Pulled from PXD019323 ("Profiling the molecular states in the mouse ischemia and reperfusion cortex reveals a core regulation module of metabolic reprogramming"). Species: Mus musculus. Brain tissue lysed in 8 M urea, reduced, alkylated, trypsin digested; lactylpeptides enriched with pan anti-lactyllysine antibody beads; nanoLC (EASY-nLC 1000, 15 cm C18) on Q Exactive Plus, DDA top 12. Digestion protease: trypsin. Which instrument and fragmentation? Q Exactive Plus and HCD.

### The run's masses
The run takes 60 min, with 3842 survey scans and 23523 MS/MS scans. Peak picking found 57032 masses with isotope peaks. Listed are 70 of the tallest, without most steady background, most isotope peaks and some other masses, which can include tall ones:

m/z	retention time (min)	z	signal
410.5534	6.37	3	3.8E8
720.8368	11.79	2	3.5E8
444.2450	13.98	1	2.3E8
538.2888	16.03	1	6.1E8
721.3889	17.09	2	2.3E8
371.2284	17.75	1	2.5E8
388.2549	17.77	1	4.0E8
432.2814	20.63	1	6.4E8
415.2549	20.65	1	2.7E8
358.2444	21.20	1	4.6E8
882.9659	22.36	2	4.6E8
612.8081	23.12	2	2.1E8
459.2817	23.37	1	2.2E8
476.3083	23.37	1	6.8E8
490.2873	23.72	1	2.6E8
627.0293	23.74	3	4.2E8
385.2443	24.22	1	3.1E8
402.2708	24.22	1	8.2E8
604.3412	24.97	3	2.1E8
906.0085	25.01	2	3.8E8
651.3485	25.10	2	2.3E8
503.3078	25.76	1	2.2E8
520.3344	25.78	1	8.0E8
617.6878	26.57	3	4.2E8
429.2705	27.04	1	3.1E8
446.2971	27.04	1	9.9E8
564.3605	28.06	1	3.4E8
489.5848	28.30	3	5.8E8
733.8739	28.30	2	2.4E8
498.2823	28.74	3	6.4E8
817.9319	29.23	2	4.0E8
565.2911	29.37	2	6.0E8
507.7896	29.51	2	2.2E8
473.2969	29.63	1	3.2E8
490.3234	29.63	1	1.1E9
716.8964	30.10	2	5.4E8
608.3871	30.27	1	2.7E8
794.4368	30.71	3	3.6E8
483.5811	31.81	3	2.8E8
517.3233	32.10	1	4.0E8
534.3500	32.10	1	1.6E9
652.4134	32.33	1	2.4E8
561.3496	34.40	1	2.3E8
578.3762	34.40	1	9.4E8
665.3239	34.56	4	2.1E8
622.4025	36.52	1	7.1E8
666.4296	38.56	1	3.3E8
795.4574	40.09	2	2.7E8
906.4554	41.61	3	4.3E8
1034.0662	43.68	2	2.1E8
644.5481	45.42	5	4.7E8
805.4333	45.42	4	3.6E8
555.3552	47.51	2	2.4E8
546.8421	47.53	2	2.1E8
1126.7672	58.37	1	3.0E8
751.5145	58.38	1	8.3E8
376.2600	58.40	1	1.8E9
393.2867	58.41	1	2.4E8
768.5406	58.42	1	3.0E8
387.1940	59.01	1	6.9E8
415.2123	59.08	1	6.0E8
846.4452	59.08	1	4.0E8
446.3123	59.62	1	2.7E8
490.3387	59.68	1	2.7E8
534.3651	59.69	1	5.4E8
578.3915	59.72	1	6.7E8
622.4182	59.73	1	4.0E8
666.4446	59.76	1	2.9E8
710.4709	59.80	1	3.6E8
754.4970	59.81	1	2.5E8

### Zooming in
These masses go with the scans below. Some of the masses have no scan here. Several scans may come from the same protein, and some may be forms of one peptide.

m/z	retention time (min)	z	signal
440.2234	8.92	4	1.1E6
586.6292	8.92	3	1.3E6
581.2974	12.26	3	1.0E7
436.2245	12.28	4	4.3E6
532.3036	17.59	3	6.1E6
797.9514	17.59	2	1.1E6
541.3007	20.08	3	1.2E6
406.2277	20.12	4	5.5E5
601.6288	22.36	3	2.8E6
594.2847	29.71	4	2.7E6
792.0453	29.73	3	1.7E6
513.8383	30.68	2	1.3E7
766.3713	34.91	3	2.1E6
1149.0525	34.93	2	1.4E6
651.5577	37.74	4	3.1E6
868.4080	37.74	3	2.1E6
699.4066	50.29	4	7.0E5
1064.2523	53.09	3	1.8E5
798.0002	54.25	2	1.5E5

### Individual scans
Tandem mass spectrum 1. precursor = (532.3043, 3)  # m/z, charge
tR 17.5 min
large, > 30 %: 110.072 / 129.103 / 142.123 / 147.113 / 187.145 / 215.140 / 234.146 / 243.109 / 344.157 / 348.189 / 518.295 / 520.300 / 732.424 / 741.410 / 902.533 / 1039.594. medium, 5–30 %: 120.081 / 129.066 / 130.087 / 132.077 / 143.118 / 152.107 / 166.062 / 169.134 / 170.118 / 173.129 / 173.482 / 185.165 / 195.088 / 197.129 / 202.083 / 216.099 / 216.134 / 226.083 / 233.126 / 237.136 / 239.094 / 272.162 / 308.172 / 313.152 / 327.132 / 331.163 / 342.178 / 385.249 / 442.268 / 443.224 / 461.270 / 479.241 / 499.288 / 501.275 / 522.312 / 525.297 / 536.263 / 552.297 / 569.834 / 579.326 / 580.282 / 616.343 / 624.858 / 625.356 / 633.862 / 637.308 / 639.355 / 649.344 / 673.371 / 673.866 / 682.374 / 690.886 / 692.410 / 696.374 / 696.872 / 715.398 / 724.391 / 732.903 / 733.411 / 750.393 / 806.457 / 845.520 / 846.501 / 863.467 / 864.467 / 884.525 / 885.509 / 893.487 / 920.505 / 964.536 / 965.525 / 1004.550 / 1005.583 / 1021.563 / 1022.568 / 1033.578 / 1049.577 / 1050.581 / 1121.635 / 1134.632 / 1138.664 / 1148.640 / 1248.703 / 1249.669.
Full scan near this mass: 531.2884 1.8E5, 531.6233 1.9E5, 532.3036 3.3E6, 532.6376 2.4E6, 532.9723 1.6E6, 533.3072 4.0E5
Assigned peaks: 1039.59 is y9; 902.53 is y8; 187.15 is a2; 243.11 is internal-NQ; 741.41 is y13(2+); 344.16 is internal-TNQ; 518.30 is y5; 520.30 is y9(2+); 234.15 is y2; 732.42 is y6; 110.07 is immonium H; 348.19 is y3; 147.11 is y1; 129.10 is y1-18; 215.14 is b2; 690.89 is y12(2+); 216.10 is internal-TN; 1022.57 is y9-17; 342.18 is internal-NQV; 1138.66 is y10; 625.36 is y11-17(2+); 331.16 is y3-17; 682.37 is y12-17(2+); 750.39 is b7; 569.83 is y10(2+); 732.90 is y13-17(2+); 130.09 is y1-17; 216.13 is y2-18; 845.52 is y7; 385.25 is internal-GLK(+86.04); 443.22 is internal-TNQV; 624.86 is y11-18(2+); 461.27 is y4; 1248.70 is y11-18; 479.24 is internal-NQVH; 1134.63 is b10; 237.14 is internal-VH; 633.86 is y11(2+); 308.17 is internal-HGL; 885.51 is y8-17; 499.29 is internal-K(+86.04)GLN; 715.40 is y6-17; 197.13 is b2-18; 202.08 is internal-NS; 1121.64 is y10-17; 884.53 is y8-18; 195.09 is internal-HG; 442.27 is internal-GLK(+86.04)G; 272.16 is internal-K(+86.04)G
Possible identities:
1. ITNQVHGLK(+86.04)GLNSK | 90%

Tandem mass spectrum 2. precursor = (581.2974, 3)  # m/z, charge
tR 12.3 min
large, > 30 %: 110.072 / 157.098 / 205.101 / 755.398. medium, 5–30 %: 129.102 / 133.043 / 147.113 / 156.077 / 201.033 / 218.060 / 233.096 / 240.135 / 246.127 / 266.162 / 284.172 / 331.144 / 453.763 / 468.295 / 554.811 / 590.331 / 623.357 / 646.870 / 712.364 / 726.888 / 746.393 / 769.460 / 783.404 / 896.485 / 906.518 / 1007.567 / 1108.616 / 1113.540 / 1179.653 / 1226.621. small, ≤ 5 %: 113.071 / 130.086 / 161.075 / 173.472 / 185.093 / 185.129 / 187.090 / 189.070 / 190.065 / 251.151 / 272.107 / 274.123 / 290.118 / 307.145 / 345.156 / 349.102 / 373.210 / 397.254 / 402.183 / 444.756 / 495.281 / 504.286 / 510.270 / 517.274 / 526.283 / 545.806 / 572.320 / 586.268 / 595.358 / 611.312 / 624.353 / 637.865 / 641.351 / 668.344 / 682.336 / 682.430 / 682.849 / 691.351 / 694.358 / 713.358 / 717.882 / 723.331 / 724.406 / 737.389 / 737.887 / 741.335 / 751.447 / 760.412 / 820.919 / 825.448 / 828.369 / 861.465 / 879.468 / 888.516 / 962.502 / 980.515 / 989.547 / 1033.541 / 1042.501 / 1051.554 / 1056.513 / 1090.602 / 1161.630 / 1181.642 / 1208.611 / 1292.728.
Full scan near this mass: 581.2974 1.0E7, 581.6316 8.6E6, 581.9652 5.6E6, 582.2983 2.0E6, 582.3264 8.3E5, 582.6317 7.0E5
Assigned peaks: 205.10 is a2; 755.40 is y13(2+); 110.07 is immonium H; 218.06 is internal-GC(+57.02); 284.17 is y2; 233.10 is b2; 769.46 is y6; 906.52 is y7; 1108.62 is y9; 331.14 is internal-GC(+57.02)L; 1179.65 is y10; 590.33 is y10(2+); 1007.57 is y8; 266.16 is y2-18; 746.39 is y13-18(2+); 646.87 is y11(2+); 147.11 is y1; 554.81 is y9(2+); 726.89 is y12(2+); 453.76 is y7(2+); 468.30 is y4; 133.04 is immonium C(cam); 246.13 is internal-C(+57.02)L-28; 129.10 is y1-18; 290.12 is b3; 130.09 is y1-17; 190.07 is internal-GC(+57.02)-28; 349.10 is internal-MGC(+57.02); 402.18 is internal-GC(+57.02)LA; 682.43 is y5; 397.25 is y3; 751.45 is y6-18; 504.29 is y8(2+); 510.27 is internal-HSK(+86.04)A; 274.12 is internal-C(+57.02)L; 888.52 is y7-18; 373.21 is internal-SK(+86.04)A; 251.15 is internal-IH; 637.87 is y11-18(2+); 495.28 is y8-18(2+); 1292.73 is y11; 1090.60 is y9-18; 272.11 is b3-18; 820.92 is y14(2+); 161.08 is internal-MG-28; 189.07 is internal-MG; 444.76 is y7-18(2+); 545.81 is y9-18(2+); 185.13 is internal-LA; 717.88 is y12-18(2+)
Possible identities:
1. TMGC(+57.02)LATTHSK(+86.04)AIHK | 90%

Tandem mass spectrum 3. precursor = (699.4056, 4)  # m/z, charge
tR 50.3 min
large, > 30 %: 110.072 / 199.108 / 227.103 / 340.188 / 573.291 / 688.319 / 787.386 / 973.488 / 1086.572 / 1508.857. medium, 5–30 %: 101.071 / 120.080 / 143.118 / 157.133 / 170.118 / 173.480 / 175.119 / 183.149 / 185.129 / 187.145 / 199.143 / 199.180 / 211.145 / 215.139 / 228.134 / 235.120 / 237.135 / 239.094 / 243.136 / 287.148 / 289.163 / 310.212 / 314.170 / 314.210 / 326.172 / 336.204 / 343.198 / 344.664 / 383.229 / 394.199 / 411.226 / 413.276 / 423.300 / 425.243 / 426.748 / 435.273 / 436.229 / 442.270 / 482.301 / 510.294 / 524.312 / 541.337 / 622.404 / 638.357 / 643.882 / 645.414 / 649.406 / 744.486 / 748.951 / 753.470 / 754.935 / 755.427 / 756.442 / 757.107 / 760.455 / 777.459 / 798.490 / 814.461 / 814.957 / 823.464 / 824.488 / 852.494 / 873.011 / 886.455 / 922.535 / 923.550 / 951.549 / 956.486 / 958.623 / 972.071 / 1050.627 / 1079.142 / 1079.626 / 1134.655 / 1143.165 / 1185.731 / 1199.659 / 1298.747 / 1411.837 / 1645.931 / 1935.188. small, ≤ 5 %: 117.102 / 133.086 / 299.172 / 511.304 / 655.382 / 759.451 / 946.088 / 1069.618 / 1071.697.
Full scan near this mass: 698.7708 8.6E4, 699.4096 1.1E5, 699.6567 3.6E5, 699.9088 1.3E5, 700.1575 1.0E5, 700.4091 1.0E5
Assigned peaks: 227.10 is b2; 573.29 is y4; 199.11 is a2; 973.49 is y8; 688.32 is y5; 787.39 is y6; 110.07 is immonium H; 340.19 is b3; 1508.86 is y13; 1086.57 is y9; 1199.66 is y10; 411.23 is b4; 754.94 is y13(2+); 211.15 is internal-PL; 310.21 is internal-PLV; 886.46 is y7; 436.23 is y3; 972.07 is y17(2+); 185.13 is internal-LA; 287.15 is y4(2+); 814.96 is y14-17(2+); 823.46 is y14(2+); 442.27 is internal-VQK(+86.04); 336.20 is internal-VVH; 1298.75 is y11; 510.29 is b5; 852.49 is b7; 423.30 is internal-PLVL; 951.55 is b8; 394.20 is y6(2+); 814.46 is y14-18(2+); 183.15 is internal-PL-28; 922.54 is y16(2+); 426.75 is b7(2+); 228.13 is internal-VQ; 1050.63 is b9; 748.95 is b13(2+); 798.49 is b14(2+); 175.12 is y1; 215.14 is internal-EL-28; 243.14 is internal-EL; 289.16 is y2; 344.66 is y5(2+); 638.36 is b6; 343.20 is internal-QK(+86.04); 435.27 is internal-VVVH; 237.14 is internal-VH; 413.28 is internal-K(+86.04)VV; 1079.14 is y18(2+); 235.12 is internal-HP; 101.07 is immonium Q; 482.30 is a5; 873.01 is y15(2+); 643.88 is b11(2+); 120.08 is immonium F; 1143.17 is y19(2+); 1134.66 is y19-17(2+); 541.34 is internal-VQK(+86.04)V; 199.14 is internal-VV; 157.13 is internal-LA-28; 314.21 is internal-K(+86.04)V; 383.23 is a4; 824.49 is a7; 314.17 is internal-ELA; 1645.93 is y14; 299.17 is internal-AVQ; 946.09 is b17-18(2+)
Possible identities:
1. PELAVQK(+86.04)VVVHPLVLLSVVDHFNR | 90%

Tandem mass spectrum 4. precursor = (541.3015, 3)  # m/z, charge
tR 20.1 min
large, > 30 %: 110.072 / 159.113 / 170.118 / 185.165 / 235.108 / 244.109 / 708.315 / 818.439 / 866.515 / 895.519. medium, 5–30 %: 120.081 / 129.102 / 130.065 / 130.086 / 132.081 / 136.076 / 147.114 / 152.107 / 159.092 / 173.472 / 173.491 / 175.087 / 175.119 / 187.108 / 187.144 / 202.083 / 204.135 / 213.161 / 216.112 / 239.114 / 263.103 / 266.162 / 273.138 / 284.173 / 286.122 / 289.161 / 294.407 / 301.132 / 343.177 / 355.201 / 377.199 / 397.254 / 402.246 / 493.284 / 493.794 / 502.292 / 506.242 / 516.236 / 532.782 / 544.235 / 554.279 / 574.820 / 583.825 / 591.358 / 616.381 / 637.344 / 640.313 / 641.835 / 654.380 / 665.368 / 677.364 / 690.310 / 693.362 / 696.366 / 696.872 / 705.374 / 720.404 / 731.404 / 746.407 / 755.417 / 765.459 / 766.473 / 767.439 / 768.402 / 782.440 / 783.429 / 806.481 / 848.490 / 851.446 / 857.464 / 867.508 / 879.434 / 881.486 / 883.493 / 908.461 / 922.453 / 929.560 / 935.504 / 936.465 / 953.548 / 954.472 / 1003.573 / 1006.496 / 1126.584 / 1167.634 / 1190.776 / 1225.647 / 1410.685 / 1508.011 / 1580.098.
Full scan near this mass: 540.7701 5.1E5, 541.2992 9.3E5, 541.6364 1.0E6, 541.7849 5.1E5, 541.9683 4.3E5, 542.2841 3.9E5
Assigned peaks: 185.17 is a2; 110.07 is immonium H; 866.52 is y7; 705.37 is y11(2+); 147.11 is y1; 765.46 is y6; 284.17 is y2; 159.09 is immonium W; 129.10 is y1-18; 493.28 is y8-18(2+); 136.08 is immonium Y; 506.24 is internal-VGWY; 213.16 is b2; 696.87 is y11-18(2+)+i; 502.29 is y8(2+); 1003.57 is y8; 696.37 is y11-18(2+); 583.83 is y9(2+); 266.16 is y2-18; 130.09 is y1-17; 574.82 is y9-18(2+); 544.24 is internal-GWYH; 397.25 is y3; 1225.65 is b10; 343.18 is internal-VGW
Possible identities:
1. IVGWYHTGPK(+86.04)LHK | 85%

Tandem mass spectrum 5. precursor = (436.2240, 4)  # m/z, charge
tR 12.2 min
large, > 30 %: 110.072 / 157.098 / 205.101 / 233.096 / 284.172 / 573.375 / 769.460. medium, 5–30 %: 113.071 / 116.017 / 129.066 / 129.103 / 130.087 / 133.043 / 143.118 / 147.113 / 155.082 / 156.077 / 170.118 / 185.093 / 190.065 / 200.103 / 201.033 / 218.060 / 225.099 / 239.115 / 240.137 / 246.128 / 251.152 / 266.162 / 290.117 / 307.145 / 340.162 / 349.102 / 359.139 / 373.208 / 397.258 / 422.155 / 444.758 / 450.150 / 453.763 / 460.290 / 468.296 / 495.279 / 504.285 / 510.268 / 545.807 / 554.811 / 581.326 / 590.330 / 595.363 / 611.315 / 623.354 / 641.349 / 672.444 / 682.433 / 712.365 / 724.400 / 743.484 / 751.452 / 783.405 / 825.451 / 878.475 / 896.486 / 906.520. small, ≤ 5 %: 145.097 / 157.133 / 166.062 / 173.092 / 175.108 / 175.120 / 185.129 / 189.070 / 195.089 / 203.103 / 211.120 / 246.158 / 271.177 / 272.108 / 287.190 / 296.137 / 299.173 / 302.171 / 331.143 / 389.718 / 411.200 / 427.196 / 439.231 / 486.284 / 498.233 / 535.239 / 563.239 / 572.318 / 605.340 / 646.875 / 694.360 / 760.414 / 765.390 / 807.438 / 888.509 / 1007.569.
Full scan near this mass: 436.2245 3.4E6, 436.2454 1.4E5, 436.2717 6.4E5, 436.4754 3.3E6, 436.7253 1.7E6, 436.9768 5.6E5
The same neutral mass as scan 2, at another charge and at about the same time. Shared peaks include that scan's y6, y7, y7(2+), y8, y8(2+), y9(2+), y10(2+) and y11(2+).
Assigned peaks: 110.07 is immonium H; 205.10 is a2; 284.17 is y2; 769.46 is y6; 233.10 is b2; 218.06 is internal-GC(+57.02); 453.76 is y7(2+); 266.16 is y2-18; 147.11 is y1; 130.09 is y1-17; 450.15 is b4; 129.10 is y1-18; 133.04 is immonium C(cam); 290.12 is b3; 906.52 is y7; 444.76 is y7-18(2+); 554.81 is y9(2+); 190.07 is internal-GC(+57.02)-28; 504.29 is y8(2+); 422.16 is a4; 373.21 is internal-SK(+86.04)A; 590.33 is y10(2+); 239.12 is internal-TH; 155.08 is internal-AT-18; 510.27 is internal-HSK(+86.04)A; 468.30 is y4; 581.33 is y10-18(2+); 349.10 is internal-MGC(+57.02); 682.43 is y5; 751.45 is y6-18; 397.26 is y3; 545.81 is y9-18(2+); 495.28 is y8-18(2+); 185.09 is internal-TT-18; 225.10 is internal-HS; 251.15 is internal-IH; 340.16 is internal-TTH; 302.17 is internal-SK(+86.04); 157.13 is internal-LA-28; 175.11 is internal-TT-28; 331.14 is internal-GC(+57.02)L; 185.13 is internal-LA; 1007.57 is y8; 272.11 is b3-18; 145.10 is internal-AT-28; 888.51 is y7-18; 646.88 is y11(2+); 211.12 is internal-TH-28; 439.23 is internal-HSK(+86.04); 563.24 is b5; 411.20 is internal-ATTH; 189.07 is internal-MG; 535.24 is a5; 427.20 is internal-TTHS; 203.10 is internal-TT; 173.09 is internal-AT
Possible identities:
1. TMGC(+57.02)LATTHSK(+86.04)AIHK | 90%

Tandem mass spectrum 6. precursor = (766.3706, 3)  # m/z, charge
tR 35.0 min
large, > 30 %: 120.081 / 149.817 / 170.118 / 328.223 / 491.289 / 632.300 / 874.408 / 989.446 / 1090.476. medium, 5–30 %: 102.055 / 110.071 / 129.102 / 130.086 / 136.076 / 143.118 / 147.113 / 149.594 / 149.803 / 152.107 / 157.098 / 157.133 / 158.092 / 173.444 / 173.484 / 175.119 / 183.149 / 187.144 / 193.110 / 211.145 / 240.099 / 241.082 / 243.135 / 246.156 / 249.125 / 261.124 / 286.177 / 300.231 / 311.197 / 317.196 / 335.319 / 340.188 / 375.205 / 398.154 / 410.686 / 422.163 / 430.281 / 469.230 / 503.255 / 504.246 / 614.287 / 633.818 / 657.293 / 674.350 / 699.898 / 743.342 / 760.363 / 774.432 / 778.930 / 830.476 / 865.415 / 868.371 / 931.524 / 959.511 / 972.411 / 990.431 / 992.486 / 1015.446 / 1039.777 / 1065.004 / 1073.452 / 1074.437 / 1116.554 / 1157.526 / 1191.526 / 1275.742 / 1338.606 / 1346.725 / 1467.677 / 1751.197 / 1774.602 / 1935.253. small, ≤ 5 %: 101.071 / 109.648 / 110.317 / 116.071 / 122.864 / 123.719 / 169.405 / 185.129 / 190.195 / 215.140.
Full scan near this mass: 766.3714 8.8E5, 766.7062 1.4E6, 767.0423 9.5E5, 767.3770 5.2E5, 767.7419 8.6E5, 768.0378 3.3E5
Assigned peaks: 120.08 is immonium F; 328.22 is b2; 874.41 is y7; 1090.48 is y9; 491.29 is b3; 989.45 is y8; 632.30 is y5; 1191.53 is y10; 175.12 is y1; 504.25 is y4; 102.06 is immonium E; 469.23 is internal-PLEE; 246.16 is y2; 211.15 is internal-PL; 183.15 is internal-PL-28; 340.19 is internal-PLE; 959.51 is b7; 136.08 is immonium Y; 743.34 is y6-17; 503.26 is internal-YPLE; 300.23 is a2; 243.14 is internal-LE; 760.36 is y6; 830.48 is b6; 614.29 is y5-18; 261.12 is internal-YP; 311.20 is b2-17; 1073.45 is y9-17; 249.13 is internal-FT; 375.21 is y3; 931.52 is a7; 158.09 is y1-17; 972.41 is y8-17; 1338.61 is y11; 215.14 is internal-LE-28; 101.07 is immonium Q
Possible identities:
1. LK(+86.04)YPLEEFTTDNQQEEAR | 90%

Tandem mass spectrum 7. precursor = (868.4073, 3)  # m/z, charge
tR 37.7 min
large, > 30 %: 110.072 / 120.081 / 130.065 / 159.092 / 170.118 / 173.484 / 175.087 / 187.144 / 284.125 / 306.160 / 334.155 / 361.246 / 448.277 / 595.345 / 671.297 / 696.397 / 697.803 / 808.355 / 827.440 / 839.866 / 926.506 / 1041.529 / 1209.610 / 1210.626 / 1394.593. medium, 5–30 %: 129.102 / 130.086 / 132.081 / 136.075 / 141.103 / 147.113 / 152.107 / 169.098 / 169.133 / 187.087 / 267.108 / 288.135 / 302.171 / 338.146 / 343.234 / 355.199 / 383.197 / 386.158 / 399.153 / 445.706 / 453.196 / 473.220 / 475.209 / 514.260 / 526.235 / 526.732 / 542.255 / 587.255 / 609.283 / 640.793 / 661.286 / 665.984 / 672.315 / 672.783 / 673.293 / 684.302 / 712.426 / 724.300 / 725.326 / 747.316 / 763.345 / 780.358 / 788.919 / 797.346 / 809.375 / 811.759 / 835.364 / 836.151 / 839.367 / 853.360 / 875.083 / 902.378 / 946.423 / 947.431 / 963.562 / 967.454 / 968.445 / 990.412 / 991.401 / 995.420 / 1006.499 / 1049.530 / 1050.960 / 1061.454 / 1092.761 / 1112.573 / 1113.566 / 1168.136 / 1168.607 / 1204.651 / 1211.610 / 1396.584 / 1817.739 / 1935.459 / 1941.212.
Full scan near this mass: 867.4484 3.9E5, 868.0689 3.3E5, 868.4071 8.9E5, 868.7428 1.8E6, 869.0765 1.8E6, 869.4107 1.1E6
Assigned peaks: 120.08 is immonium F; 284.13 is internal-DPA; 159.09 is immonium W; 696.40 is y5; 306.16 is a2; 448.28 is y3; 110.07 is immonium H; 595.35 is y4; 334.16 is b2; 361.25 is y2; 1041.53 is y8; 697.80 is b11(2+); 808.36 is b6; 827.44 is y6; 839.87 is b14(2+)+i; 1209.61 is y10; 671.30 is b5; 926.51 is y7; 1394.59 is b11; 780.36 is a6; 147.11 is y1; 383.20 is internal-PADV; 514.26 is a4; 338.15 is internal-AHE; 343.23 is y2-18; 542.26 is b4; 129.10 is y1-18; 839.37 is b14(2+); 475.21 is internal-AHEH; 526.24 is b8(2+); 1112.57 is y9; 130.09 is y1-17; 399.15 is internal-DDPA
Possible identities:
1. FWAHEHWGLDDPADVMTFSK(+86.04)K | 90%

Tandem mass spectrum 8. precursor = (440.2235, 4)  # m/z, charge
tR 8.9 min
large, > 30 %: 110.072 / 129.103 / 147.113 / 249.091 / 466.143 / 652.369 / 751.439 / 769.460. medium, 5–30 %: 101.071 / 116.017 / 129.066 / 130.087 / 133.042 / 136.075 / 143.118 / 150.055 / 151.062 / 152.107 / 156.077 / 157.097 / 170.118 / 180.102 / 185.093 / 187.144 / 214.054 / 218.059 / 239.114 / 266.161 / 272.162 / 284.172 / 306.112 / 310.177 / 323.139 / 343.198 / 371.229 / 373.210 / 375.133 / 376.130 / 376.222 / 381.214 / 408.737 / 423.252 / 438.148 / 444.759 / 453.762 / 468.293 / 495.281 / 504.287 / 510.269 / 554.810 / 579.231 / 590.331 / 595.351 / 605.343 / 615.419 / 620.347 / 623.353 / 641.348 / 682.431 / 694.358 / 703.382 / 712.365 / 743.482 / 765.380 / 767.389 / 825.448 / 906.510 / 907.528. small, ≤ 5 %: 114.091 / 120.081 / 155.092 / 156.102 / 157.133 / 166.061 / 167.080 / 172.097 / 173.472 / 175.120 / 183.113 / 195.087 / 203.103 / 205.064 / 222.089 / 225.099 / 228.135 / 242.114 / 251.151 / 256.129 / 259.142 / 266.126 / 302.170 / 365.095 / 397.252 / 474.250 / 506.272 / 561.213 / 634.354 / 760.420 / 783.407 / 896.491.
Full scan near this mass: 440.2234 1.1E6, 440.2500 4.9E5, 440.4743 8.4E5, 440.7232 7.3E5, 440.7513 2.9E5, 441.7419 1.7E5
Against scan 2, this peptide measures about 15.99 Da heavier. Shared peaks include that scan's y4, y5, y6, y7, y7(2+), y8(2+), y9(2+) and y10(2+). Shifted by that mass: that scan's b2 to 249.09, b3 to 306.11.
Assigned peaks: 110.07 is immonium H; 751.44 is y6-18; 466.14 is b4; 249.09 is b2; 147.11 is y1; 129.10 is y1-18; 769.46 is y6; 130.09 is y1-17; 284.17 is y2; 453.76 is y7(2+); 438.15 is a4; 306.11 is b3; 266.16 is y2-18; 554.81 is y9(2+); 373.21 is internal-SK(+86.04)A; 906.51 is y7; 185.09 is b2-64; 444.76 is y7-18(2+); 510.27 is internal-HSK(+86.04)A; 468.29 is y4; 504.29 is y8(2+); 590.33 is y10(2+); 682.43 is y5; 376.22 is y6-18(2+); 579.23 is b5; 133.04 is immonium C(cam); 495.28 is y8-18(2+); 397.25 is y3; 365.10 is internal-M(+15.99)GC(+57.02); 561.21 is b5-18; 242.11 is b3-64
Possible identities:
1. TM(+15.99)GC(+57.02)LATTHSK(+86.04)AIHK | 90%

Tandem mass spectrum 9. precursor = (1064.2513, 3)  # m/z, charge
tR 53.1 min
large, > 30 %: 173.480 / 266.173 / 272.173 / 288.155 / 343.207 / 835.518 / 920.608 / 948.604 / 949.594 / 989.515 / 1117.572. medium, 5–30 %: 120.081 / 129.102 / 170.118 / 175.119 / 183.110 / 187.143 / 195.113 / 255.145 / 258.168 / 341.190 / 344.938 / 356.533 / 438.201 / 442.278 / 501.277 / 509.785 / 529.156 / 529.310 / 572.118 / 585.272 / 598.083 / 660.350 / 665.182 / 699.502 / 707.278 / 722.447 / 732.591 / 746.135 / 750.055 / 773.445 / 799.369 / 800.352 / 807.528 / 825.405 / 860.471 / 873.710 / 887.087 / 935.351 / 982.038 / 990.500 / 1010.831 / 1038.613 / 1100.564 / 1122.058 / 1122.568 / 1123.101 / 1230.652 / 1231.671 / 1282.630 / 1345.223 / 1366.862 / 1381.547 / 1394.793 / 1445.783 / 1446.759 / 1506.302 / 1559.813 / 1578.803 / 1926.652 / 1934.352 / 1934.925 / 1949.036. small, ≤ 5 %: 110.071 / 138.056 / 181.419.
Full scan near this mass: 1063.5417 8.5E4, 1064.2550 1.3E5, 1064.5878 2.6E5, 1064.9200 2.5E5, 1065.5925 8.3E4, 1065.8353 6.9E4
Assigned peaks: 948.60 is b9; 920.61 is a9; 343.21 is y3; 1117.57 is y10; 835.52 is b8; 989.52 is y9; 272.17 is y2; 860.47 is y8; 1230.65 is y11; 529.31 is y5; 660.35 is y6; 1122.57 is y19(2+)+i; 585.27 is internal-PPENF; 438.20 is internal-PPEN; 175.12 is y1; 1559.81 is y13; 120.08 is immonium F; 442.28 is y4; 773.45 is y7; 1122.06 is y19(2+); 255.15 is y2-17
Possible identities:
1. INRPALGILPPENFVDK(+86.04)LQESLMSVAPR | 90%

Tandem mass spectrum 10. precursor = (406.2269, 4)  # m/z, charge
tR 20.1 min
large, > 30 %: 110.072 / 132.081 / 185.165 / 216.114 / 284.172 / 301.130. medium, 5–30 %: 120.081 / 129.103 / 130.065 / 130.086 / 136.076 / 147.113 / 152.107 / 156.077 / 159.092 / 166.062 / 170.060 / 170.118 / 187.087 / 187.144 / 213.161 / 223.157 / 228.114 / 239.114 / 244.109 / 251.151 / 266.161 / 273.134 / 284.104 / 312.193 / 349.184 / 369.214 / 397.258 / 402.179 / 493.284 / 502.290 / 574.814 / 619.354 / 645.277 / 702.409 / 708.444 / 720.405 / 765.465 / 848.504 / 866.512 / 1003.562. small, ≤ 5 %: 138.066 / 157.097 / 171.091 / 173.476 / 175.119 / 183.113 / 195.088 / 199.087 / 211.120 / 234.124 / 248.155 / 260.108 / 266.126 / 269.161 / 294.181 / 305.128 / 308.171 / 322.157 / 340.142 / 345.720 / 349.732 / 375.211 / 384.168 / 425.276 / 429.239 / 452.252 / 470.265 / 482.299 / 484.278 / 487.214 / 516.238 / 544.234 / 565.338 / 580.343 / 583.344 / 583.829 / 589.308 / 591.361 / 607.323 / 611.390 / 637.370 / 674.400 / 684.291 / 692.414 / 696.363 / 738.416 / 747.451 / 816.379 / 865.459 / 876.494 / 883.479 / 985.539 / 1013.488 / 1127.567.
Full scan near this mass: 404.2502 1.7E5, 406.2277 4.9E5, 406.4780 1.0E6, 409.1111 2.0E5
Same neutral mass as scan 4, in a different charge state and at about the same time. Shared peaks include that scan's b2, y1, y2, y3, y6, y7 and y8(2+).
Assigned peaks: 110.07 is immonium H; 185.17 is a2; 284.17 is y2; 136.08 is immonium Y; 866.51 is y7; 129.10 is y1-18; 159.09 is immonium W; 765.47 is y6; 266.16 is y2-18; 147.11 is y1; 493.28 is y8-18(2+); 130.09 is y1-17; 369.21 is internal-GPK(+86.04); 397.26 is y3; 502.29 is y8(2+); 708.44 is y5; 848.50 is y7-18; 213.16 is b2; 402.18 is internal-YHT; 574.81 is y9-18(2+); 470.27 is internal-TGPK(+86.04); 425.28 is internal-PK(+86.04)L; 482.30 is internal-GPK(+86.04)L; 611.39 is y4; 544.23 is internal-GWYH; 384.17 is internal-YHT-18; 487.21 is internal-WYH; 696.36 is y11-18(2+)
Possible identities:
1. IVGWYHTGPK(+86.04)LHK | 90%

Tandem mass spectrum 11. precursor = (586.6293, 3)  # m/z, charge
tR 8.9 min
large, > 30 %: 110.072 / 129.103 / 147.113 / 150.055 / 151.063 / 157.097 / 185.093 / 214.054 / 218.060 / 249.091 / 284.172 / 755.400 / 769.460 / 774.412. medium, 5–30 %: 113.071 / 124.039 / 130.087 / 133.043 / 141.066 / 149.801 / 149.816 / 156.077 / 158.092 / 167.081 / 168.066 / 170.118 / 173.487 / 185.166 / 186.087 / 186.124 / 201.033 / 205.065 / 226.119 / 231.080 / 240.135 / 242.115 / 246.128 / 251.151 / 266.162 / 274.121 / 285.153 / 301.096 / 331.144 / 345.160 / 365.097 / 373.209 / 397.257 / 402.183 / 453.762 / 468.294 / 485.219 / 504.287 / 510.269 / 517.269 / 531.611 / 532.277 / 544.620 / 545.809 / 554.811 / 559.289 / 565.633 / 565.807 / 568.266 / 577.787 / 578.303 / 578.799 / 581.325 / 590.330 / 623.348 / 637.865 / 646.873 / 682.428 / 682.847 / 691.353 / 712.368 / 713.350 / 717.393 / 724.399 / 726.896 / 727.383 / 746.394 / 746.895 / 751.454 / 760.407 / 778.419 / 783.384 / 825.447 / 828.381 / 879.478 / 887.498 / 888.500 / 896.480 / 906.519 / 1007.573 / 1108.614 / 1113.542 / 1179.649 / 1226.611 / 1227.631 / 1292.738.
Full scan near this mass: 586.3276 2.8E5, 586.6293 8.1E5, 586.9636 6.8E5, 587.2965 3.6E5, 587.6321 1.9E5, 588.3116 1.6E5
Same neutral mass as scan 8, at another charge and at about the same time. Recurring here: scan 8's y4, y5, y6, y7, y7(2+), y8(2+), y9(2+) and y10(2+).
Assigned peaks: 110.07 is immonium H; 185.09 is b2-64; 755.40 is y13(2+); 284.17 is y2; 769.46 is y6; 129.10 is y1-18; 249.09 is b2; 147.11 is y1; 888.50 is y7-18; 266.16 is y2-18; 906.52 is y7; 331.14 is internal-GC(+57.02)L; 1007.57 is y8; 646.87 is y11(2+); 1108.61 is y9; 590.33 is y10(2+); 130.09 is y1-17; 1179.65 is y10; 746.90 is y13-18(2+)+i; 453.76 is y7(2+); 554.81 is y9(2+); 468.29 is y4; 682.43 is y5; 746.39 is y13-18(2+); 504.29 is y8(2+); 242.12 is b3-64; 365.10 is internal-M(+15.99)GC(+57.02); 581.33 is y10-18(2+); 133.04 is immonium C(cam); 373.21 is internal-SK(+86.04)A; 545.81 is y9-18(2+); 397.26 is y3; 345.16 is internal-C(+57.02)LA; 402.18 is internal-GC(+57.02)LA; 637.87 is y11-18(2+); 751.45 is y6-18; 510.27 is internal-HSK(+86.04)A; 1292.74 is y11; 231.08 is b2-18
Possible identities:
1. TM(+15.99)GC(+57.02)LATTHSK(+86.04)AIHK | 90%

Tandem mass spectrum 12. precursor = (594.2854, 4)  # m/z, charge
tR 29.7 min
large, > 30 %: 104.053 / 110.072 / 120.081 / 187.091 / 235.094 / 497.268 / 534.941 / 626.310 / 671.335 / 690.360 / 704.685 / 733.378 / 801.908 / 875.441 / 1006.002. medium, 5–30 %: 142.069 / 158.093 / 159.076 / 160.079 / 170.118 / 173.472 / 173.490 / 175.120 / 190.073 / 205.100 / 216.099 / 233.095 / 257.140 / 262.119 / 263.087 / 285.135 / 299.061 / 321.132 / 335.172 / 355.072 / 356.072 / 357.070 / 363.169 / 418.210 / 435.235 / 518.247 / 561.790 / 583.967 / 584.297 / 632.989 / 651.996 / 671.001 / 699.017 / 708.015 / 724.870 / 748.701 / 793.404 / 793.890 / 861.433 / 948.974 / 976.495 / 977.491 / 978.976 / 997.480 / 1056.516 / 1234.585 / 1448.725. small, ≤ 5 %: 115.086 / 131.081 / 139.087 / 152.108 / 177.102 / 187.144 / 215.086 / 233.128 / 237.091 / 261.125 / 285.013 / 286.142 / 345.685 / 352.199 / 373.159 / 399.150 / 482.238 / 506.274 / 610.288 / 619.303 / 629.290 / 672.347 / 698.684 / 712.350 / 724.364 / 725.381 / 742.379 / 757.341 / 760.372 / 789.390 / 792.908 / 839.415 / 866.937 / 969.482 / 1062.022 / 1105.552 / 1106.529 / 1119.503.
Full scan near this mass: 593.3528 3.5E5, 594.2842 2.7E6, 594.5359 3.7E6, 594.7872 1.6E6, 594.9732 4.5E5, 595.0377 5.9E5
Assigned peaks: 801.91 is y12(2+); 733.38 is y11(2+); 104.05 is immonium M; 875.44 is y13(2+); 120.08 is immonium F; 235.09 is a2; 626.31 is y10(2+); 690.36 is y6; 671.34 is y16(3+)+i; 704.69 is y17(3+); 497.27 is y8(2+); 534.94 is y12(3+); 1006.00 is y16(2+); 110.07 is immonium H; 175.12 is y1; 671.00 is y16(3+); 216.10 is internal-TGG; 584.30 is y13(3+)+i; 561.79 is y9(2+); 652.00 is y15(3+); 948.97 is y14(2+); 977.49 is y15(2+); 263.09 is b2; 1056.52 is y17(2+); 159.08 is internal-TG; 583.97 is y13(3+); 793.40 is y12-17(2+); 976.50 is y8-17; 724.87 is y11-17(2+); 205.10 is internal-GF; 262.12 is internal-GGF; 632.99 is y14(3+); 435.24 is y3; 285.14 is internal-FH; 233.10 is internal-MT; 997.48 is y16-17(2+); 257.14 is internal-FH-28; 418.21 is y3-17; 158.09 is y1-17; 1448.73 is y11-17; 363.17 is internal-TGGF; 1234.59 is y10-17; 724.36 is y11-18(2+); 506.27 is y4; 352.20 is internal-HK(+86.04); 866.94 is y13-17(2+); 177.10 is internal-GF-28; 1105.55 is y9-17; 672.35 is y6-18; 131.08 is internal-TG-28; 261.13 is internal-PY; 345.69 is y6(2+); 610.29 is internal-HK(+86.04)EE; 792.91 is y12-18(2+); 233.13 is internal-PY-28; 215.09 is internal-MT-18
Possible identities:
1. MMTGGFFHK(+86.04)EEFRPSAPYR | 90%

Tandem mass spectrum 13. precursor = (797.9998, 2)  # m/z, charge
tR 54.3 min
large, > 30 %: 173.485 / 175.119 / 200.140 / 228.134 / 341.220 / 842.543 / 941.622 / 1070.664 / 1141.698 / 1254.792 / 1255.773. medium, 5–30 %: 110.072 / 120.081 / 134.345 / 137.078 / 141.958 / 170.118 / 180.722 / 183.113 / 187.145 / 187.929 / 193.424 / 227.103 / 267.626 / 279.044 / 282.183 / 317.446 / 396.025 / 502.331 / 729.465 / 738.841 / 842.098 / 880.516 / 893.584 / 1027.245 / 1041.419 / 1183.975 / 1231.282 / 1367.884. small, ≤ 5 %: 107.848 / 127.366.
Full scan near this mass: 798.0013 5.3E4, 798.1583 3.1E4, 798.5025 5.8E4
Assigned peaks: 1141.70 is y9; 341.22 is b3; 228.13 is b2; 1254.79 is y10; 200.14 is a2; 842.54 is y6; 1070.66 is y8; 175.12 is y1; 941.62 is y7; 729.47 is y5; 1367.88 is y11; 502.33 is y3
Possible identities:
1. NLLLAEVINIIK(+86.04)R | 90%

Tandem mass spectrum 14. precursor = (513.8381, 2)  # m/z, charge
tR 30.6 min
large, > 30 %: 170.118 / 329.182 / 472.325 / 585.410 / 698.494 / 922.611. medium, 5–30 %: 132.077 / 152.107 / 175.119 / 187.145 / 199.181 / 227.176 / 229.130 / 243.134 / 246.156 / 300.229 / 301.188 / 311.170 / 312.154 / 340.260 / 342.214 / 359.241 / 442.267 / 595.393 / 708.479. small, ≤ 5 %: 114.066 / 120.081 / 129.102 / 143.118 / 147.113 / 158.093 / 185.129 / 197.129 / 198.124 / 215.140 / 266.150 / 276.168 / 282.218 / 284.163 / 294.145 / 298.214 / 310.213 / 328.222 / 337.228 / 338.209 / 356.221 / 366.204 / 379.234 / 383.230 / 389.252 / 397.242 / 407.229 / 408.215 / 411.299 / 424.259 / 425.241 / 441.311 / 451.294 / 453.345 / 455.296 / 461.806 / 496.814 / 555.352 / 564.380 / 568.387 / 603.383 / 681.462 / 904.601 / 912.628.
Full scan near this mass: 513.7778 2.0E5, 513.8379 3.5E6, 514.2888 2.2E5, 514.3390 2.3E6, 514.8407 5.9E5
Assigned peaks: 698.49 is y6; 585.41 is y5; 329.18 is b2; 472.33 is y4; 175.12 is y1; 227.18 is internal-LI; 442.27 is b3; 359.24 is y3; 340.26 is internal-LIL; 246.16 is y2; 229.13 is y2-17; 301.19 is a2; 199.18 is internal-LI-28; 342.21 is y3-17; 300.23 is internal-K(+86.04)L-28; 312.15 is b2-17; 311.17 is b2-18; 912.63 is y7; 158.09 is y1-17; 425.24 is b3-17; 455.30 is y4-17; 185.13 is internal-IA; 298.21 is internal-LIA; 681.46 is y6-17; 328.22 is internal-K(+86.04)L; 441.31 is internal-K(+86.04)LI; 424.26 is b3-18; 555.35 is b4; 568.39 is y5-17; 411.30 is internal-ILIA; 453.35 is internal-LILI
Possible identities:
1. NK(+86.04)LILIAR | 90%

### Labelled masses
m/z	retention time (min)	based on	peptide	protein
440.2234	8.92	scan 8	TM(+15.99)GC(+57.02)LATTHSK(+86.04)AIHK	Abat
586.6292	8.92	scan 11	TM(+15.99)GC(+57.02)LATTHSK(+86.04)AIHK	Abat
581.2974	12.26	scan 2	TMGC(+57.02)LATTHSK(+86.04)AIHK	Abat
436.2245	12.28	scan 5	TMGC(+57.02)LATTHSK(+86.04)AIHK	Abat
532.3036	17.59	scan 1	ITNQVHGLK(+86.04)GLNSK	Psmd7
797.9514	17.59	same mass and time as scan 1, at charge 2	ITNQVHGLK(+86.04)GLNSK	Psmd7
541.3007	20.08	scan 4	IVGWYHTGPK(+86.04)LHK	Psmd7
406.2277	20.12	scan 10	IVGWYHTGPK(+86.04)LHK	Psmd7
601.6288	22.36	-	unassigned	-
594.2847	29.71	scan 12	MMTGGFFHK(+86.04)EEFRPSAPYR	Abat
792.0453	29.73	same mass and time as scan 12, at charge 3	MMTGGFFHK(+86.04)EEFRPSAPYR	Abat
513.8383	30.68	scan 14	NK(+86.04)LILIAR	Abat
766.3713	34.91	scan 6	LK(+86.04)YPLEEFTTDNQQEEAR	Abat
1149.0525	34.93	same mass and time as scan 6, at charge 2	LK(+86.04)YPLEEFTTDNQQEEAR	Abat
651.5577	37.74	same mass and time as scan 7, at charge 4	FWAHEHWGLDDPADVMTFSK(+86.04)K	Abat
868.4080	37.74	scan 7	FWAHEHWGLDDPADVMTFSK(+86.04)K	Abat
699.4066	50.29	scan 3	PELAVQK(+86.04)VVVHPLVLLSVVDHFNR	Psmd7
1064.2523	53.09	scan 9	INRPALGILPPENFVDK(+86.04)LQESLMSVAPR	Abat
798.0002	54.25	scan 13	NLLLAEVINIIK(+86.04)R	Abat

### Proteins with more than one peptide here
- Scans 1, 3, 4 and 10: 3 peptides of 26S proteasome non-ATPase regulatory subunit 7 (Psmd7, P26516). These scans cover residues 2-25, 91-103 and 191-204 of its 321 residues.
- Scans 2, 5, 6, 7, 8, 9, 11, 12, 13 and 14: 7 peptides of 4-aminobutyrate aminotransferase, mitochondrial (Abat, P61922). These scans cover residues 126-153, 221-235, 251-268, 338-377, 389-401 and 451-458 of its 500 residues.